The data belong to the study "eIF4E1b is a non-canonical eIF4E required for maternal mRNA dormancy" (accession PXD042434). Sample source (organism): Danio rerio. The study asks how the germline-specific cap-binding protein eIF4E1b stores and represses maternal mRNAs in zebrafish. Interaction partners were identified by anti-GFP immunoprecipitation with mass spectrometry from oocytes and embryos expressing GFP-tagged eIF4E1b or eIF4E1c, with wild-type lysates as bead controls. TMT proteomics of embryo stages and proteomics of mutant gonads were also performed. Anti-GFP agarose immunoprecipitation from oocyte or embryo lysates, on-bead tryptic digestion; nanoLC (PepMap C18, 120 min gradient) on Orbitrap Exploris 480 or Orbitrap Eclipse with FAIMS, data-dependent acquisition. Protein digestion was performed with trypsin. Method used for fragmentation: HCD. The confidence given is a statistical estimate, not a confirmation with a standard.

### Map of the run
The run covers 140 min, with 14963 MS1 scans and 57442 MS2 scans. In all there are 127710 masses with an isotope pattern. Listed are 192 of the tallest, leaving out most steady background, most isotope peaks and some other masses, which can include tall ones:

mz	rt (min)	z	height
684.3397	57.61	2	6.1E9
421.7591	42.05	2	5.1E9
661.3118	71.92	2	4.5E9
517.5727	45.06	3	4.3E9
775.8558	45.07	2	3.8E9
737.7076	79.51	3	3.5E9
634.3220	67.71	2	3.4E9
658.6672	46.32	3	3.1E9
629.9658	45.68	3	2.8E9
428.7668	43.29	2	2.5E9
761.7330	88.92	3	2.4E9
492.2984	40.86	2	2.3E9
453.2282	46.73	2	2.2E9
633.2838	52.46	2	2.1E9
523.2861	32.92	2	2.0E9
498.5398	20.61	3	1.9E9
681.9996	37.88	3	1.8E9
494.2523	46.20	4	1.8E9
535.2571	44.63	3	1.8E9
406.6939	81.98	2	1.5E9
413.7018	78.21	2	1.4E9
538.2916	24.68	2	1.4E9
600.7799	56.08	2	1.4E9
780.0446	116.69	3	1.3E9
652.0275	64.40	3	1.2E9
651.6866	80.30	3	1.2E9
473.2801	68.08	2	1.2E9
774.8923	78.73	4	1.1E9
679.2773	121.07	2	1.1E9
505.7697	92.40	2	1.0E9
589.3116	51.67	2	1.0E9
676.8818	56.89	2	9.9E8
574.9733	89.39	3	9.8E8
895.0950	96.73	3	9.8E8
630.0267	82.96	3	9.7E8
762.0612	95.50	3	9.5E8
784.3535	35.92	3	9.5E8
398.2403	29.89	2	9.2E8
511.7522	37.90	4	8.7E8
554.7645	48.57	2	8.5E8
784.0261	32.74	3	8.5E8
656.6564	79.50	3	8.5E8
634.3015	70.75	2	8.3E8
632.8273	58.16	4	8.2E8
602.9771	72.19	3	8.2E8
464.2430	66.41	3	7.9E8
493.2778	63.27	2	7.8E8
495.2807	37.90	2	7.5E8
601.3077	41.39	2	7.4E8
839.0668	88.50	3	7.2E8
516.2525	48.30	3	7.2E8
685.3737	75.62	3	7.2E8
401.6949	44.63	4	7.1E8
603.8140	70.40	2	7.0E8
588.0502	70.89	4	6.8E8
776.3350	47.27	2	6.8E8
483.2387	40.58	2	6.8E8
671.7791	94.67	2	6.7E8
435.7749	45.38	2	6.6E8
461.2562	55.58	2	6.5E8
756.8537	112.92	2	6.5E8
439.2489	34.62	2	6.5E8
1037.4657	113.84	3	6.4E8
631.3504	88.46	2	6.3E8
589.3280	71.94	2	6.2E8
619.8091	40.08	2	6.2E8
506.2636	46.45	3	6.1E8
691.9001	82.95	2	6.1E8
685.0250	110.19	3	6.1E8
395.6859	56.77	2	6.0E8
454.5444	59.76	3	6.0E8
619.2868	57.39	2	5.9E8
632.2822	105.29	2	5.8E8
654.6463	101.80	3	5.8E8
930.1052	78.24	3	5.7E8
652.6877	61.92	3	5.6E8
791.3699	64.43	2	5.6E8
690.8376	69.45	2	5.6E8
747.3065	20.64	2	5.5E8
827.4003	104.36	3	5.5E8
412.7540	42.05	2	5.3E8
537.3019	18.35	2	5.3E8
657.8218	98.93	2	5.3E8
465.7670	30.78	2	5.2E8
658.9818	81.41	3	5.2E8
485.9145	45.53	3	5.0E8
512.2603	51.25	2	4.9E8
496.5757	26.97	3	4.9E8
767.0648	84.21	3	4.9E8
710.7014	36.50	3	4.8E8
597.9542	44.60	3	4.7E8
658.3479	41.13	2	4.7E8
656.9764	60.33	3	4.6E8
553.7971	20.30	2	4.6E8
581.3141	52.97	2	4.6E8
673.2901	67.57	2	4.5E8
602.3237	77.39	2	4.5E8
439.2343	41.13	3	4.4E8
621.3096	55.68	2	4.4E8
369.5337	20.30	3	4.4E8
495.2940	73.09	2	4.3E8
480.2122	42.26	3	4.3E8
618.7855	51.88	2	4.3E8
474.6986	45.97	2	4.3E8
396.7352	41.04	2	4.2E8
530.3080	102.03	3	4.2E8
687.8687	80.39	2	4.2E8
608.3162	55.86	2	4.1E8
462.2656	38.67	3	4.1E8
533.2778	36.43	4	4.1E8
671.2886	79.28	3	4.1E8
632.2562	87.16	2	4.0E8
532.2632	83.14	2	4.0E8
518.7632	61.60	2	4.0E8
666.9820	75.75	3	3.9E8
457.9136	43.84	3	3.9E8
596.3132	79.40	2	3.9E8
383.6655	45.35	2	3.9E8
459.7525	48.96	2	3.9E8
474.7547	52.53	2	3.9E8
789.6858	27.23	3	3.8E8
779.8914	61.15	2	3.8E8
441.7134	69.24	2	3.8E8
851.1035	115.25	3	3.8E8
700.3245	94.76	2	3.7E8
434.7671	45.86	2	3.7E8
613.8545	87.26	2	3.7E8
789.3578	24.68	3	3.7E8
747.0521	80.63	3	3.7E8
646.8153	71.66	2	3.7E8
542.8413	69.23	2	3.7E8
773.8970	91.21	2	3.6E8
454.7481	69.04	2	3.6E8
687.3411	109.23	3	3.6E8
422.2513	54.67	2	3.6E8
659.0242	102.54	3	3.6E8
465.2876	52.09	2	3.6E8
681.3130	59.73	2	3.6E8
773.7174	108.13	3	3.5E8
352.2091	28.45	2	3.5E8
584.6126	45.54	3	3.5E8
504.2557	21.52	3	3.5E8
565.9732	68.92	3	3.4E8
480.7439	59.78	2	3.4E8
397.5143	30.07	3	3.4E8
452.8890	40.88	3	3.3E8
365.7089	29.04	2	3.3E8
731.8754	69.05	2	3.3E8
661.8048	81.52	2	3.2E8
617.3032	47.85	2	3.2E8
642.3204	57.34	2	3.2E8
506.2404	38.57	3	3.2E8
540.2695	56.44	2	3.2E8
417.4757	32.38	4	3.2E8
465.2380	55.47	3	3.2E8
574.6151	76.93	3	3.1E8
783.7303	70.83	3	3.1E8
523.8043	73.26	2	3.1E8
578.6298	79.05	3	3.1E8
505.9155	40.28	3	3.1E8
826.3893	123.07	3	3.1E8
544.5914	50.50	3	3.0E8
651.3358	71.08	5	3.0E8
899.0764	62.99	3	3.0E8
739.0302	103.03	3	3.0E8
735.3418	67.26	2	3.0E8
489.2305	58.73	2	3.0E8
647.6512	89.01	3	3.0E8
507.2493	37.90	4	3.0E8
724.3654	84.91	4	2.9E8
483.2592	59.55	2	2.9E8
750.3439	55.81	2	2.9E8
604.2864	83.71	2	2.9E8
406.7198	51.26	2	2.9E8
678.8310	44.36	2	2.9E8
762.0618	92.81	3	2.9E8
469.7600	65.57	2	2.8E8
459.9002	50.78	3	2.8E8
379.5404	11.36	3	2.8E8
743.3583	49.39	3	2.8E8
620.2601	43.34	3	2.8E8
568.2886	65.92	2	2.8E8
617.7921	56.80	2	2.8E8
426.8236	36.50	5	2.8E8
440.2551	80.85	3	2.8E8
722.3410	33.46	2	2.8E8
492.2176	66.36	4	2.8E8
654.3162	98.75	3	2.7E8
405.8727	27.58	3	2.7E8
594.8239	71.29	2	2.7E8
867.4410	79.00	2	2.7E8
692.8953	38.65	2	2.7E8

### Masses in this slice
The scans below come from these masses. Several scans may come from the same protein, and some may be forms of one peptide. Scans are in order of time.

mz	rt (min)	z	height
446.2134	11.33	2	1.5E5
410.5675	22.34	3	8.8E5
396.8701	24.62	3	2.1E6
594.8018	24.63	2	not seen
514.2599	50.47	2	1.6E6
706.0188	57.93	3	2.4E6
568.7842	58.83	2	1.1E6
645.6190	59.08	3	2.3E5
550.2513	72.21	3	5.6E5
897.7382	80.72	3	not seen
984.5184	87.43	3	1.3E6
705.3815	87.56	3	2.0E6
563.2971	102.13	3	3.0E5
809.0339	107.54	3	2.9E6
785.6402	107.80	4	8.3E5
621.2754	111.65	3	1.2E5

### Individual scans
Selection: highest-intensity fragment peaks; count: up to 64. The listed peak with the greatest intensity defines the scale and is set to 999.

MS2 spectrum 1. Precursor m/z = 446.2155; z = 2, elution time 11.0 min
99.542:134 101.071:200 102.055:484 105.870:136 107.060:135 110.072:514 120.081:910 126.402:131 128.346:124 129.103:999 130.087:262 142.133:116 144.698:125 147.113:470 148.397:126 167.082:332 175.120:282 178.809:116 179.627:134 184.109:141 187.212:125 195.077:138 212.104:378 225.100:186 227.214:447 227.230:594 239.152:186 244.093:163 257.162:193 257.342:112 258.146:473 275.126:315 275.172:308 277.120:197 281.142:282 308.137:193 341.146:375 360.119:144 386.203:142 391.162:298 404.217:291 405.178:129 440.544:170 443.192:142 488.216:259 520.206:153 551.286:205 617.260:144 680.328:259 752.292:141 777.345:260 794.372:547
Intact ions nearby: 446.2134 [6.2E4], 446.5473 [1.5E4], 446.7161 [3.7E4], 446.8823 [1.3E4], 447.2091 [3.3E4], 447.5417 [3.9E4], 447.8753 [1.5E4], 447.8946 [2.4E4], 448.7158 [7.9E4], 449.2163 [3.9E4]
Peak identities: {"101.071": "imm Q", "102.055": "imm E", "129.103": "y1-H2O", "130.087": "y1-NH3", "147.113": "y1", "257.162": "y2-H2O", "258.146": "y2-NH3", "275.172": "y2", "386.203": "y3-H2O", "391.162": "b3", "404.217": "y3", "488.216": "b4", "617.260": "b5"}
Match: KM[Oxidation]DPEQK
Confidence: tentative
Close rivals: PM[Oxidation]TAAEQK - doubtful
Protein: Interferon regulatory factor (irf2a, F1Q8A2), if the peptide is right

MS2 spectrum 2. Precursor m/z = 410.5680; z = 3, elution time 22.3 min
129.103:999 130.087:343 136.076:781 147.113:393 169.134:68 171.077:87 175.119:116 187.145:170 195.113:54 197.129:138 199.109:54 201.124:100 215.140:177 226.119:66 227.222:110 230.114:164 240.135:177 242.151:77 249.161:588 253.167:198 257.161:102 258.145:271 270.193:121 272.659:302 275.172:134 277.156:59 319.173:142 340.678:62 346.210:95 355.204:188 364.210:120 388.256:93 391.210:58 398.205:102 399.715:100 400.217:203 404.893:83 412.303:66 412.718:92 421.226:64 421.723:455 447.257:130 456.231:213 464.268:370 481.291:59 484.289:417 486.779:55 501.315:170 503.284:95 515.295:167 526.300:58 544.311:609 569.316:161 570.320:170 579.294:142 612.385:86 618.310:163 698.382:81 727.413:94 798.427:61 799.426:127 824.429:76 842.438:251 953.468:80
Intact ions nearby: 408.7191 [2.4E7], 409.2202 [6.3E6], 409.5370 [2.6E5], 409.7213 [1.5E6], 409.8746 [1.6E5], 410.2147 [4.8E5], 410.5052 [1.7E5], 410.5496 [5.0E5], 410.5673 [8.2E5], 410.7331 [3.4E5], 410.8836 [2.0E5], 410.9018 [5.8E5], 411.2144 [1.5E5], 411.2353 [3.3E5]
Peak identities: {"129.103": "y1-H2O", "130.087": "y1-NH3", "147.113": "y1", "240.135": "b2-H2O", "257.161": "y2-H2O", "258.145": "b2", "275.172": "y2", "388.256": "y3", "404.893": "precursor-NH3^3", "412.718": "b7-H2O^2", "421.723": "b7^2", "486.779": "y8^2", "824.429": "b7-H2O", "842.438": "b7"}
Match: KEGRLEELQK
Confidence: leaning
Protein: CAP-Gly domain-containing linker protein 1 isoform X1 (clip1a, A0AA54CQ70), if the peptide is right

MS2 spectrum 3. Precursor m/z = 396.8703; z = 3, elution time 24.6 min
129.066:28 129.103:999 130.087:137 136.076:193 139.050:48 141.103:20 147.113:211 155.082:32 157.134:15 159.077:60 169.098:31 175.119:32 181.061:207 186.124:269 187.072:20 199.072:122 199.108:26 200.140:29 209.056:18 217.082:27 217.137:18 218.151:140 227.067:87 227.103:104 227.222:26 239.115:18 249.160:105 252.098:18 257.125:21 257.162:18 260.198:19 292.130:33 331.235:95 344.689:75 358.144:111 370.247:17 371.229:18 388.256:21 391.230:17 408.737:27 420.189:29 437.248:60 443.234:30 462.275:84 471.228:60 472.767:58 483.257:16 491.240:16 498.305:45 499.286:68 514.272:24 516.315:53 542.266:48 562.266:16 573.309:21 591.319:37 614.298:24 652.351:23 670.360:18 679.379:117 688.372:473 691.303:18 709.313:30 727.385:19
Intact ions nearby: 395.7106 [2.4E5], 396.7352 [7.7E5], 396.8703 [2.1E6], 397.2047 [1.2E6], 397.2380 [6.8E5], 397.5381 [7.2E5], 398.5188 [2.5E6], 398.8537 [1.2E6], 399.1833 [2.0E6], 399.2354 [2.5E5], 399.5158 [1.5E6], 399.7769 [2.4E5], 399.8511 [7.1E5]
Peak identities: {"129.103": "y1-H2O", "130.087": "y1-NH3", "147.113": "y1", "200.140": "y2-H2O", "217.082": "a2", "218.151": "y2", "227.067": "b2-H2O", "257.162": "int AGK", "331.235": "y3", "344.689": "y6^2", "358.144": "int PEM", "408.737": "y7^2", "437.248": "y8^2", "462.275": "y4", "471.228": "int PEML", "472.767": "y9^2", "542.266": "int PEMLA", "573.309": "y5-H2O", "591.319": "y5", "670.360": "y6-H2O", "688.372": "y6", "709.313": "b7-H2O"}
Match: EDAGKPEMLAK
Confidence: confident
Protein: Heterogeneous nuclear ribonucleoprotein A0,-like (hnrnpa0l, Q7ZU48)

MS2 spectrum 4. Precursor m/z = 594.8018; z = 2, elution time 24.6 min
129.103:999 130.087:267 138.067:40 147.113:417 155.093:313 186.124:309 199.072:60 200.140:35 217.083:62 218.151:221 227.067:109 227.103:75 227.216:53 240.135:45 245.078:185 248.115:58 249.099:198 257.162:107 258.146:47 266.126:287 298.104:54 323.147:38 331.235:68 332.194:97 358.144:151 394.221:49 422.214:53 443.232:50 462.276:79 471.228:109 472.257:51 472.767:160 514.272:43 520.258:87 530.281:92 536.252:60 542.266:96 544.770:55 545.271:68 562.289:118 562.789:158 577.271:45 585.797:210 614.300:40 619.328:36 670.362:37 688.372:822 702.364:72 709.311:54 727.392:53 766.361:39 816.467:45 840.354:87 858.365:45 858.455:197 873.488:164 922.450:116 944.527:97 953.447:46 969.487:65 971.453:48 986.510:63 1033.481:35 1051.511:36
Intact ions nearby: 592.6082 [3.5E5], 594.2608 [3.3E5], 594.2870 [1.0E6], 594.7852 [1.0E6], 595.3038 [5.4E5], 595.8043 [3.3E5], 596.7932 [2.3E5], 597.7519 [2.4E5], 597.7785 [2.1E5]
Same neutral mass as scan 3, in a different charge state and at about the same time. Recurring here: scan 3's y1, y2, y3, y4, y6 and y9^2.
Peak identities: {"129.103": "y1-H2O", "130.087": "y1-NH3", "147.113": "y1", "186.124": "int GK", "200.140": "y2-H2O", "217.083": "a2", "218.151": "y2", "227.067": "b2-H2O", "227.103": "int PE", "245.078": "b2", "257.162": "int AGK", "298.104": "b3-H2O", "331.235": "y3", "358.144": "int PEM", "462.276": "y4", "471.228": "int PEML", "472.767": "y9^2", "530.281": "y10^2", "542.266": "int PEMLA", "585.797": "precursor-H2O^2", "670.362": "y6-H2O", "688.372": "y6", "709.311": "b7-H2O", "816.467": "y7", "840.354": "b8-H2O", "858.365": "b8", "873.488": "y8", "944.527": "y9", "953.447": "b9-H2O", "971.453": "b9"}
Match: EDAGKPEMLAK
Confidence: confident
Protein: Heterogeneous nuclear ribonucleoprotein A0,-like (hnrnpa0l, Q7ZU48)

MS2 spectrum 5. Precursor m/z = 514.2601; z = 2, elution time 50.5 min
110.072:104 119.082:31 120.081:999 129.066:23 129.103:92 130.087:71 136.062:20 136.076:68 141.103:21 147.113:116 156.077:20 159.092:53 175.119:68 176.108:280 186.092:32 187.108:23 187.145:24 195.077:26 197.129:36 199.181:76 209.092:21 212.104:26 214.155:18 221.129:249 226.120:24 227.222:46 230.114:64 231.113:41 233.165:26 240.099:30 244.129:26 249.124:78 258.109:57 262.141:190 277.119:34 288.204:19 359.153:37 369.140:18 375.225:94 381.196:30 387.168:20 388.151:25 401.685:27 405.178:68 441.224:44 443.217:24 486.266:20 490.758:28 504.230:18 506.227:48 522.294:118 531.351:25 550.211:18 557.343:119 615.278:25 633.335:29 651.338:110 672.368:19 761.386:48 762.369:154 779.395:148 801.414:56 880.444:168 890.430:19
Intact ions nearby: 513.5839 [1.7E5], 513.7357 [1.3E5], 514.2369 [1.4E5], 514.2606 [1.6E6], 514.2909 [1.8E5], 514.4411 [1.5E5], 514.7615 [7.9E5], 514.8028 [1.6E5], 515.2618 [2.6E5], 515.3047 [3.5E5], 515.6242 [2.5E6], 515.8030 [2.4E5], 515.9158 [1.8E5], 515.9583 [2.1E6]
Peak identities: {"120.081": "imm F", "129.103": "y1-H2O", "130.087": "y1-NH3", "147.113": "y1", "212.104": "int TQ-H2O", "221.129": "a2", "230.114": "int TQ", "231.113": "b2-H2O", "240.099": "int QE-H2O", "244.129": "y2-H2O", "249.124": "b2", "258.109": "int QE", "262.141": "y2", "277.119": "int EF", "375.225": "y3", "381.196": "y6-H2O^2", "387.168": "int QEF-H2O", "405.178": "int QEF", "506.227": "b4", "522.294": "y4", "651.338": "y5", "761.386": "y6-H2O", "762.369": "y6-NH3", "779.395": "y6", "880.444": "y7"}
Match: FTQEFIDK
Confidence: confident
Protein: Small ribosomal subunit protein uS9m (mrps9, Q0P4B8)

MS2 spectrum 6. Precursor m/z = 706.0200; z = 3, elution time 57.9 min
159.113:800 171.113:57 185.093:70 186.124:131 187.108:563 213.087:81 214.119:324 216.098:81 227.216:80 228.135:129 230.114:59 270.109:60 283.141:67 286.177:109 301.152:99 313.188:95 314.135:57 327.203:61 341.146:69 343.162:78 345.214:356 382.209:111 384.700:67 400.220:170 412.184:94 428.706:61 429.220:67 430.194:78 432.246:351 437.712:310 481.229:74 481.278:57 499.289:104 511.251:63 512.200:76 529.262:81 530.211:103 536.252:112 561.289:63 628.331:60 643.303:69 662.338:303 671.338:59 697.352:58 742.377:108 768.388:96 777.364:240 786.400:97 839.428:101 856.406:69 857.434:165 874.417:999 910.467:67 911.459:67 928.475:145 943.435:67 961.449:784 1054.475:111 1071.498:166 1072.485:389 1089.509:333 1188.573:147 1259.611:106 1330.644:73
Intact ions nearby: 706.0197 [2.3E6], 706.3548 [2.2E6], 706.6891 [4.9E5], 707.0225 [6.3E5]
Peak identities: {"159.113": "a2", "171.113": "int AV", "185.093": "int SP", "186.124": "int VN-CO", "187.108": "b2", "213.087": "int PD", "214.119": "int VN", "216.098": "int QS", "228.135": "int VQ", "230.114": "int SAA", "286.177": "b3", "301.152": "int SAAA", "313.188": "int VVN", "314.135": "int PDT", "327.203": "y3-H2O", "343.162": "int NVE", "345.214": "y3", "382.209": "b4-H2O", "400.220": "b4", "428.706": "y8-H2O^2", "430.194": "int NVES", "432.246": "y4", "437.712": "y8^2", "481.229": "y9^2", "481.278": "b5-H2O", "499.289": "b5", "530.211": "int PDTES", "536.252": "y10-H2O^2", "561.289": "y5", "628.331": "b6", "662.338": "y6", "697.352": "b7-H2O", "768.388": "b8-H2O", "777.364": "y7", "786.400": "b8", "839.428": "b9-H2O", "856.406": "y8-H2O", "857.434": "b9", "874.417": "y8", "910.467": "b10-H2O", "928.475": "b10", "943.435": "y9-H2O", "961.449": "y9", "1071.498": "y10-H2O", "1072.485": "y10-NH3", "1089.509": "y10", "1188.573": "y11", "1259.611": "y12", "1330.644": "y13"}
Match: SVVNVESAAAVQSPDTESPTK
Confidence: confident
Protein: MICOS complex subunit (apool, Q58EI3)

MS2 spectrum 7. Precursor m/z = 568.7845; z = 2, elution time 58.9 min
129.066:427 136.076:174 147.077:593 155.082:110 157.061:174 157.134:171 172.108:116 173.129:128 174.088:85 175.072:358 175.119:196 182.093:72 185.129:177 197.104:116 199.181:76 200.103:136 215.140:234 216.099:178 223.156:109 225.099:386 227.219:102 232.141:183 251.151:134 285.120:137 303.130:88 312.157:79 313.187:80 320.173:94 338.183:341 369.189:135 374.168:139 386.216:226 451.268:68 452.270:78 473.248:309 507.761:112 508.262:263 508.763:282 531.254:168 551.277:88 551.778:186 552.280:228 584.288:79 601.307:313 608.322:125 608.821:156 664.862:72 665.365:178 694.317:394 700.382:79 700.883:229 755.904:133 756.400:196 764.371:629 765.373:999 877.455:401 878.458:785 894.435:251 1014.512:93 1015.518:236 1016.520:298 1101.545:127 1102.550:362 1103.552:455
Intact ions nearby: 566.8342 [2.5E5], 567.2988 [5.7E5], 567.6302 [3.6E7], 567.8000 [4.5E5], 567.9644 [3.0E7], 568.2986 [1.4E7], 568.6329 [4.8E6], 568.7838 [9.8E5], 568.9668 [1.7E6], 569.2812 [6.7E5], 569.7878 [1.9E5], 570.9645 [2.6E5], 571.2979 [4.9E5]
Peak identities: {"136.076": "imm Y", "175.119": "y1", "215.140": "a2", "232.141": "y2", "312.157": "b3-H2O", "531.254": "y5", "694.317": "y6", "894.435": "y8"}
Match: ELSIYSPDGR
Confidence: fairly confident
Protein: MICOS complex subunit (apool, Q58EI3)
Probable co-eluting peptide: SSQALLSHLYQSPNR, charge 3, m/z 567.63; its peaks: b2 175.072, b3 303.130, b4 374.168, y3 386.216, y4 473.248, y5 601.307, y6 764.371, y7 877.455, y8 1014.512, y9 1101.545

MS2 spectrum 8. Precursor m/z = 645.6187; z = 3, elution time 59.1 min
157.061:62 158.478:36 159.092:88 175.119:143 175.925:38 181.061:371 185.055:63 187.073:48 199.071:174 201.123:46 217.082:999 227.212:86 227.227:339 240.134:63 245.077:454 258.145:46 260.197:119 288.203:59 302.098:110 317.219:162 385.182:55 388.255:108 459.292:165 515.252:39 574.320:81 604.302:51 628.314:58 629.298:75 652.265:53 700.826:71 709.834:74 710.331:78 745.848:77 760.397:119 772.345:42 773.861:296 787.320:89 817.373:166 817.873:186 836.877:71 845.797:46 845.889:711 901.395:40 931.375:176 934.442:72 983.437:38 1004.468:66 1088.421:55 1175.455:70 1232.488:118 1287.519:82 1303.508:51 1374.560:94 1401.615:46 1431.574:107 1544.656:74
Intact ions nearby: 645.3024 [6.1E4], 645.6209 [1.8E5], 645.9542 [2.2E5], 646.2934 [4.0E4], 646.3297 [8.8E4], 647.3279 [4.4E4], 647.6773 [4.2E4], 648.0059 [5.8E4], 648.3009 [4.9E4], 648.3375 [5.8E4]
Peak identities: {"159.092": "imm W", "187.073": "int EG", "217.082": "a2", "245.077": "b2", "260.197": "y2", "302.098": "b3", "317.219": "y3", "388.255": "y4", "459.292": "y5", "574.320": "y6", "700.826": "y12-H2O^2", "709.834": "y12^2", "710.331": "y12^2+i", "760.397": "y7", "773.861": "y14^2", "817.373": "y15^2", "817.873": "y15^2+i", "836.877": "y16-H2O^2", "845.889": "y16^2", "901.395": "y17-H2O^2", "931.375": "b9", "1004.468": "y9", "1175.455": "b11", "1401.615": "y12-NH3"}
Match: DEGSGAEREEDWDAAGLK
Confidence: confident
Protein: Protein TASOR (tasorb, E7EZC0)

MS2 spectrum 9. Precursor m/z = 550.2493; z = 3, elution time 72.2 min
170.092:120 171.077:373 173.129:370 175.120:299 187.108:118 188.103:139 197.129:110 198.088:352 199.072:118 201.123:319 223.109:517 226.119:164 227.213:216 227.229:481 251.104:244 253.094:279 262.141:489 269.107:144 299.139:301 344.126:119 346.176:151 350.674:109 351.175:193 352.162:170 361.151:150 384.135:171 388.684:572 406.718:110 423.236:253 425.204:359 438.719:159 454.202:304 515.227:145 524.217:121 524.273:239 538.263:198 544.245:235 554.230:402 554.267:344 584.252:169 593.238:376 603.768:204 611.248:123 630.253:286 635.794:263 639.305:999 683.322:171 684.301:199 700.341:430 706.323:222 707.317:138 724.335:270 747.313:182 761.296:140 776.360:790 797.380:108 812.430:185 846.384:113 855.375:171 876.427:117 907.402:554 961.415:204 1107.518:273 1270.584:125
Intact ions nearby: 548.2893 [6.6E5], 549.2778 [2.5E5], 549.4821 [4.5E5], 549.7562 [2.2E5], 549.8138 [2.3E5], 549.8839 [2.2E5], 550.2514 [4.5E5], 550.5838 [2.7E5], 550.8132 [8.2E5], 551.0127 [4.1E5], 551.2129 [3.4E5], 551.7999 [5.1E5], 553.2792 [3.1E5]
Peak identities: {"173.129": "int SL-CO", "188.103": "a2", "198.088": "b2-H2O", "199.072": "b2-NH3", "201.123": "int SL", "223.109": "int SY-CO", "251.104": "int SY", "253.094": "int HD", "262.141": "y2", "269.107": "int MH", "352.162": "int HDV", "361.151": "b3-H2O", "384.135": "int MHD", "388.684": "y6^2", "425.204": "y3", "454.202": "y7^2", "515.227": "int HDVY", "524.217": "b4-H2O", "524.273": "y4", "544.245": "precursor-H2O^3", "554.230": "b9-H2O^2", "554.267": "y9^2", "603.768": "b10-H2O^2", "611.248": "b5-H2O", "635.794": "y10^2", "639.305": "y5", "724.335": "b6-H2O", "776.360": "y6", "855.375": "b7-H2O", "907.402": "y7", "1107.518": "y9", "1270.584": "y10"}
Match: QSYYSLMHDVYDK
Confidence: confident
Protein: Small ribosomal subunit protein uS9m (mrps9, Q0P4B8)

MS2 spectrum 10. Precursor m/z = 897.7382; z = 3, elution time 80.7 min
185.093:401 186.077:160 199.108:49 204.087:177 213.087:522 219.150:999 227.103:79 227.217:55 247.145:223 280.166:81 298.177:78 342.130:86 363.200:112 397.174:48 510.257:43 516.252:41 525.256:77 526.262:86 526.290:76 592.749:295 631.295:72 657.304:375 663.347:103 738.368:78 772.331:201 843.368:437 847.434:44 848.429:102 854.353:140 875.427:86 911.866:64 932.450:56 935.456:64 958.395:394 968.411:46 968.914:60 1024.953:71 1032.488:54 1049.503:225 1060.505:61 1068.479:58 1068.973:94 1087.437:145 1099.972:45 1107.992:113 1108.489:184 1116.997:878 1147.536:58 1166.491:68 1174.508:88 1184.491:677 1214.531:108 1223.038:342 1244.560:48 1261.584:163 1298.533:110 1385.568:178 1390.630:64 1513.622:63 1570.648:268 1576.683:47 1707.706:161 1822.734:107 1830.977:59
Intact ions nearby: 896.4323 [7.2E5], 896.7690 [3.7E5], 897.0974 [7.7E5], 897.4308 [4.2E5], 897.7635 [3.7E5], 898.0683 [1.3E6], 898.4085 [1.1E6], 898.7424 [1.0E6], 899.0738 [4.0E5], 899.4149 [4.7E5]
Peak identities: {"185.093": "int PS", "199.108": "int PE-CO", "213.087": "int PD", "219.150": "a2", "227.103": "int PE", "247.145": "b2", "280.166": "int PSL-H2O", "298.177": "int PSL", "342.130": "int PED", "363.200": "y3", "397.174": "int PDPS", "510.257": "int PDPSL", "526.262": "y4", "526.290": "int PSLLD", "592.749": "y10^2", "657.304": "y5", "663.347": "int PSLLDH", "772.331": "y6", "843.368": "y7", "854.353": "y15^2", "911.866": "y16^2", "958.395": "y8", "968.411": "y17^2", "968.914": "y17^2+i", "1024.953": "y18^2", "1068.479": "y19^2", "1068.973": "y19^2+i", "1087.437": "y9", "1107.992": "y20-H2O^2", "1108.489": "y20-NH3^2", "1116.997": "y20^2", "1174.508": "y21^2", "1184.491": "y10", "1214.531": "y22-NH3^2", "1223.038": "y22^2", "1298.533": "y11", "1385.568": "y12", "1513.622": "y13", "1570.648": "y14", "1707.706": "y15", "1822.734": "y16"}
Match: FVPDPSLLDHGQSNPEDADMYSTR
Confidence: confident
Protein: MICOS complex subunit (apool, Q58EI3)

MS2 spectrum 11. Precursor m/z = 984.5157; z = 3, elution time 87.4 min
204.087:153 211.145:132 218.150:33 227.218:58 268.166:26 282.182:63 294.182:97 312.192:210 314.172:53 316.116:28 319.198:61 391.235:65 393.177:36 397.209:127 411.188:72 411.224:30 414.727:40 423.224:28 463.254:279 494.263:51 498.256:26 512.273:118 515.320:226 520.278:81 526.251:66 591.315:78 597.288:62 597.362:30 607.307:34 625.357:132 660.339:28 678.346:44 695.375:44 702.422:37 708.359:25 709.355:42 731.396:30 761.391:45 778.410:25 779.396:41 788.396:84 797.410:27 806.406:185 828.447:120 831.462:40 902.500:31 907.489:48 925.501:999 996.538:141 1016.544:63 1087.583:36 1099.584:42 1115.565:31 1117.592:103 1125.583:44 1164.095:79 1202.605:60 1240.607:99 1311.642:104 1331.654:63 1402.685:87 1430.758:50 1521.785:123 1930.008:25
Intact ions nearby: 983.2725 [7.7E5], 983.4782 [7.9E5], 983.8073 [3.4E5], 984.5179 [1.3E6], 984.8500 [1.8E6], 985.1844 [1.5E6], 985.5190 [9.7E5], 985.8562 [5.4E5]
Peak identities: {"211.145": "int IP", "218.150": "y2", "282.182": "int AIP", "294.182": "int PPV", "312.192": "int PLT", "314.172": "b3", "316.116": "int ADE", "319.198": "y3", "391.235": "int PPPV", "397.209": "int PVEA", "411.188": "int PPSE", "411.224": "b4", "414.727": "y8^2", "423.224": "int PPVE", "463.254": "y9^2", "494.263": "int PPVEA", "515.320": "y5", "520.278": "int PPPVE", "526.251": "int PIADE", "591.315": "int PPPVEA", "597.288": "int PIADEA", "597.362": "a6", "607.307": "int PPSEPV", "625.357": "b6", "731.396": "y7", "761.391": "y15^2", "828.447": "y8", "907.489": "y9-H2O", "925.501": "y9", "996.538": "y10", "1115.565": "y22^2", "1125.583": "y11", "1164.095": "y23^2", "1240.607": "y12", "1311.642": "y13", "1430.758": "b14", "1521.785": "y15"}
Match: EAIPLTPPPVEASQPIADEAPPSEPVTAK
Confidence: fairly confident
Close rivals: EAIPTLPPPVEASQPIADEAPPSEPVTAK - doubtful
Protein: MICOS complex subunit (apool, Q58EI3)

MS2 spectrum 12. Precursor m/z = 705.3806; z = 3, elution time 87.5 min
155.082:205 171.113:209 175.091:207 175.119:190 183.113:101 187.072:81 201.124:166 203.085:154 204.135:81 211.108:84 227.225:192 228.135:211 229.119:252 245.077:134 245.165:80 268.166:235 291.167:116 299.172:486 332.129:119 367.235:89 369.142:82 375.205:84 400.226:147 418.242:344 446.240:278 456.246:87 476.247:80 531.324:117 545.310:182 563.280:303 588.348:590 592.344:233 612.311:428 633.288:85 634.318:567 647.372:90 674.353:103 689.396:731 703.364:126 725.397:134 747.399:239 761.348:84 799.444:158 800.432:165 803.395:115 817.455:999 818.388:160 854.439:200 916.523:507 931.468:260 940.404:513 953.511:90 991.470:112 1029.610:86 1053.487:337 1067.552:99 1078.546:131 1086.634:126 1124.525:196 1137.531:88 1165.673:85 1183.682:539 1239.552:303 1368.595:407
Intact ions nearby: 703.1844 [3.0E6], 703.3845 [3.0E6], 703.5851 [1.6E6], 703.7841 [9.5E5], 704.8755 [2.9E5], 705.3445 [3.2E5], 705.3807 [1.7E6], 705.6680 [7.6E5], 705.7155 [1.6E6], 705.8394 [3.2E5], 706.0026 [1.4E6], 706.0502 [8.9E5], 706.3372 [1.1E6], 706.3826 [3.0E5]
Peak identities: {"155.082": "int PG", "171.113": "b2", "175.119": "y1", "201.124": "int VE-CO", "211.108": "int VE-H2O", "228.135": "int VQ", "229.119": "int VE", "268.166": "int PGL", "299.172": "b3", "367.235": "int PGLV", "375.205": "int VQF", "418.242": "y4", "446.240": "b4", "531.324": "y5", "545.310": "b5", "588.348": "y6", "592.344": "y12^2", "647.372": "y13-H2O^2", "674.353": "b6", "689.396": "y7", "799.444": "y8-H2O", "800.432": "y8-NH3", "803.395": "b7", "817.455": "y8", "916.523": "y9", "1029.610": "y10", "1086.634": "y11", "1165.673": "y12-H2O", "1183.682": "y12"}
Match: AVQFVEEQPGLVQTGLGSVR
Confidence: confident
Protein: MICOS complex subunit (apool, Q58EI3)

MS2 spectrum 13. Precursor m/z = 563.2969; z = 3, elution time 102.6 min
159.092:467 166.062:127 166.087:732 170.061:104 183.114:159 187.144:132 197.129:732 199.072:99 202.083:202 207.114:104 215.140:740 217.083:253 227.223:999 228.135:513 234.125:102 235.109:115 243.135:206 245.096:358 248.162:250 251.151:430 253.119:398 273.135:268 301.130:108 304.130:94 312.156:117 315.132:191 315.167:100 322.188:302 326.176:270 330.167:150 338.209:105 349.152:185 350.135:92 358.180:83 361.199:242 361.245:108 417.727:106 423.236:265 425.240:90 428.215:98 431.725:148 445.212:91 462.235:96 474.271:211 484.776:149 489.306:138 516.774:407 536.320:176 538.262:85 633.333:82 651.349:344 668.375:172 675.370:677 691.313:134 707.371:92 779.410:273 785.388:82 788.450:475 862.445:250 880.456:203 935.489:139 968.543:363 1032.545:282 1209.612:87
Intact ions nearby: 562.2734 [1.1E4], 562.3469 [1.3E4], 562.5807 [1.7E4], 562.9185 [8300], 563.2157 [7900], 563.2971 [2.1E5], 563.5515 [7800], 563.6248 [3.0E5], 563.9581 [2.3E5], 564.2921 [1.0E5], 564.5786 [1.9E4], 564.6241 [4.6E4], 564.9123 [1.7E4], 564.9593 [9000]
Peak identities: none made
Match: no confident match

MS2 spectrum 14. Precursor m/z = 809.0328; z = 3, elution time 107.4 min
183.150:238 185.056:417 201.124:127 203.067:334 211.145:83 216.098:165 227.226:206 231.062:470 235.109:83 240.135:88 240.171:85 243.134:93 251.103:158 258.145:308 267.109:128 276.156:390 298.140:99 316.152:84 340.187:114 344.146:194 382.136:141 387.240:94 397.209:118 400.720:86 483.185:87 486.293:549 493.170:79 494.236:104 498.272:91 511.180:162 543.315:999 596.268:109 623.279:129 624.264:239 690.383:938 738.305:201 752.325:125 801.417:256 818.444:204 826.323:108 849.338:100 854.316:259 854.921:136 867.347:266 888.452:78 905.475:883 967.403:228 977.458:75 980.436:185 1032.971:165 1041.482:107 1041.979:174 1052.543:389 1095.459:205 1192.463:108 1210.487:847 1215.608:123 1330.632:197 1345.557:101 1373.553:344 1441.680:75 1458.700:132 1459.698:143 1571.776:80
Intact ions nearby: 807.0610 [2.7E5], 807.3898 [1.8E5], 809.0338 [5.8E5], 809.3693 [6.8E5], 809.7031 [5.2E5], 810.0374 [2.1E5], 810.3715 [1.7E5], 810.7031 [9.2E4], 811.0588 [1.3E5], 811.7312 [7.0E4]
Peak identities: {"183.150": "int PI-CO", "203.067": "a2", "211.145": "int PI", "216.098": "int SQ", "231.062": "b2", "235.109": "int FS", "243.134": "int IE", "258.145": "y2-H2O", "267.109": "int EH", "276.156": "y2", "316.152": "a3", "340.187": "int PIE", "344.146": "b3", "382.136": "int DEH", "397.209": "int GPIE", "400.720": "y7-H2O^2", "486.293": "y4", "494.236": "int HLQD", "511.180": "int EDEH", "543.315": "y5", "690.383": "y6", "801.417": "y7-NH3", "818.444": "y7", "826.323": "a7", "854.316": "b7", "854.921": "y14^2", "888.452": "y8-NH3", "905.475": "y8", "967.403": "b8", "1032.971": "y17-NH3^2", "1041.482": "y17^2", "1041.979": "y17^2+i", "1052.543": "y9", "1095.459": "b9", "1210.487": "b10", "1215.608": "y10", "1330.632": "y11", "1345.557": "a11", "1373.553": "b11", "1458.700": "y12", "1459.698": "y12+i", "1571.776": "y13"}
Match: DDIEDEHLQDYFSQFGPIEK
Confidence: confident
Protein: Heterogeneous nuclear ribonucleoprotein A0,-like (hnrnpa0l, Q7ZU48)

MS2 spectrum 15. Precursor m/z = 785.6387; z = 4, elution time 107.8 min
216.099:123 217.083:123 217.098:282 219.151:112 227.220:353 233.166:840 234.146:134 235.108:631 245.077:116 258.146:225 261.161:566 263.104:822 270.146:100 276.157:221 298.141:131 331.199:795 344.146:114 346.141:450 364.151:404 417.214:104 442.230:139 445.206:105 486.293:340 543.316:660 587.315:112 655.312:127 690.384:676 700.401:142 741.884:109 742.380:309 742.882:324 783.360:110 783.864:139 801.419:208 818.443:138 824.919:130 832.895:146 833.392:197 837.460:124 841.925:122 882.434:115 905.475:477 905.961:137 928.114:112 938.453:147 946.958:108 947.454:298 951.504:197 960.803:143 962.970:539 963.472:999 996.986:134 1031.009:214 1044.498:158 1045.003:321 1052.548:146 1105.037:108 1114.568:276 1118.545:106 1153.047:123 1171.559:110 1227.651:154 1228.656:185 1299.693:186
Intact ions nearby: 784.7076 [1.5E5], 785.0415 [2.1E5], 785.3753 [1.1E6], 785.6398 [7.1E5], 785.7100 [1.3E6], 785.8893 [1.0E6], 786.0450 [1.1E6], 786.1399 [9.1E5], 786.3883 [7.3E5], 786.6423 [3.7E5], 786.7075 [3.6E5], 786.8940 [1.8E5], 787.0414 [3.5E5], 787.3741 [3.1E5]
Relative to scan 14, this peptide measures about 714.45 Da heavier. Recurring here: that scan's y2, y4, y5, y6, y7, y8 and y9.
Peak identities: {"233.166": "a2", "258.146": "y2-H2O", "261.161": "b2", "276.157": "y2", "344.146": "int DDI", "486.293": "y4", "543.316": "y5", "690.384": "y6", "801.419": "y7-NH3", "818.443": "y7", "905.475": "y8", "962.970": "b17^2", "963.472": "b17^2+i", "1044.498": "b18^2", "1045.003": "b18^2+i", "1052.548": "y9", "1153.047": "b20-NH3^2"}
Match: IFVGGLKDDIEDEHLQDYFSQFGPIEK
Confidence: fairly confident
Protein: Heterogeneous nuclear ribonucleoprotein A0,-like (hnrnpa0l, Q7ZU48)

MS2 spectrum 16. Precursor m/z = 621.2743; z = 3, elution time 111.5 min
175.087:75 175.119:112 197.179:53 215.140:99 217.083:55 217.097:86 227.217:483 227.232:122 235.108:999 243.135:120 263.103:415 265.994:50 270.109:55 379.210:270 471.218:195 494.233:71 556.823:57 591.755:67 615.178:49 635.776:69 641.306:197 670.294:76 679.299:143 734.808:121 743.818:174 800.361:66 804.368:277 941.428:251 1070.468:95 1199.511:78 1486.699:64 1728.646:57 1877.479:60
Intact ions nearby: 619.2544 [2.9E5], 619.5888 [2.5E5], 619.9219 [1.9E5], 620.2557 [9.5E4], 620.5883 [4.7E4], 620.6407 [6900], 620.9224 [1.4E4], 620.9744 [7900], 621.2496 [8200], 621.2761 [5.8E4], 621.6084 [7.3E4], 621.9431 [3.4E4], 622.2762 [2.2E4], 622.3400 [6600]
Peak identities: {"175.119": "y1", "215.140": "int LE-CO", "217.083": "int ES", "235.108": "a2", "243.135": "int LE", "263.103": "b2", "379.210": "y3", "471.218": "y7^2", "494.233": "y4", "591.755": "y9-NH3^2", "635.776": "y10^2", "641.306": "y5", "670.294": "y11-H2O^2", "679.299": "y11^2", "734.808": "y12-H2O^2", "743.818": "y12^2", "800.361": "y13^2", "804.368": "y6", "941.428": "y7", "1070.468": "y8", "1199.511": "y9"}
Match: DFLESAEEHYFDGFR
Confidence: confident
Protein: Globoside alpha-1,3-N-acetylgalactosaminyltransferase 1, like 1 (gbgt1l1, Q7ZTV7)

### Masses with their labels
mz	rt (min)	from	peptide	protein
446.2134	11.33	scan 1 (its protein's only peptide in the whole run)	KM[Oxidation]DPEQK (uncertain)	irf2a, if the peptide is right (rests on one peptide)
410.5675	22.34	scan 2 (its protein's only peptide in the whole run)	KEGRLEELQK (uncertain)	clip1a, if the peptide is right (rests on one peptide)
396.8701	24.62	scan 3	EDAGKPEMLAK	hnrnpa0l
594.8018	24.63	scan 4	EDAGKPEMLAK	hnrnpa0l
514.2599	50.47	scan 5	FTQEFIDK	mrps9
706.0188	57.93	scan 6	SVVNVESAAAVQSPDTESPTK	apool
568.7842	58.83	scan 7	ELSIYSPDGR	apool
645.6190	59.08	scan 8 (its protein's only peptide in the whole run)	DEGSGAEREEDWDAAGLK	tasorb (rests on one peptide)
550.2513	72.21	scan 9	QSYYSLMHDVYDK	mrps9
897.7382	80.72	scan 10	FVPDPSLLDHGQSNPEDADMYSTR	apool
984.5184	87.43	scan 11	EAIPLTPPPVEASQPIADEAPPSEPVTAK	apool
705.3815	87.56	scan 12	AVQFVEEQPGLVQTGLGSVR	apool
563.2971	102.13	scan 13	unlabelled	-
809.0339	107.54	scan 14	DDIEDEHLQDYFSQFGPIEK	hnrnpa0l
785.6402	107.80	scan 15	IFVGGLKDDIEDEHLQDYFSQFGPIEK	hnrnpa0l
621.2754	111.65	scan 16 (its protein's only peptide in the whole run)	DFLESAEEHYFDGFR	gbgt1l1 (rests on one peptide)

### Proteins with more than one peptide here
- Scans 3, 4, 14 and 15: 3 peptides of Heterogeneous nuclear ribonucleoprotein A0,-like (hnrnpa0l, Q7ZU48). These scans cover residues 85-95 and 99-125 of its 302 residues.
- Scans 5 and 9: 2 peptides of Small ribosomal subunit protein uS9m (mrps9, Q0P4B8). These scans cover residues 58-65 and 145-157 of its 385 residues.
- Scans 6, 7, 10, 11 and 12: 5 peptides of MICOS complex subunit (apool, Q58EI3). These scans cover residues 40-69, 190-210, 402-430 and 433-456 of its 457 residues.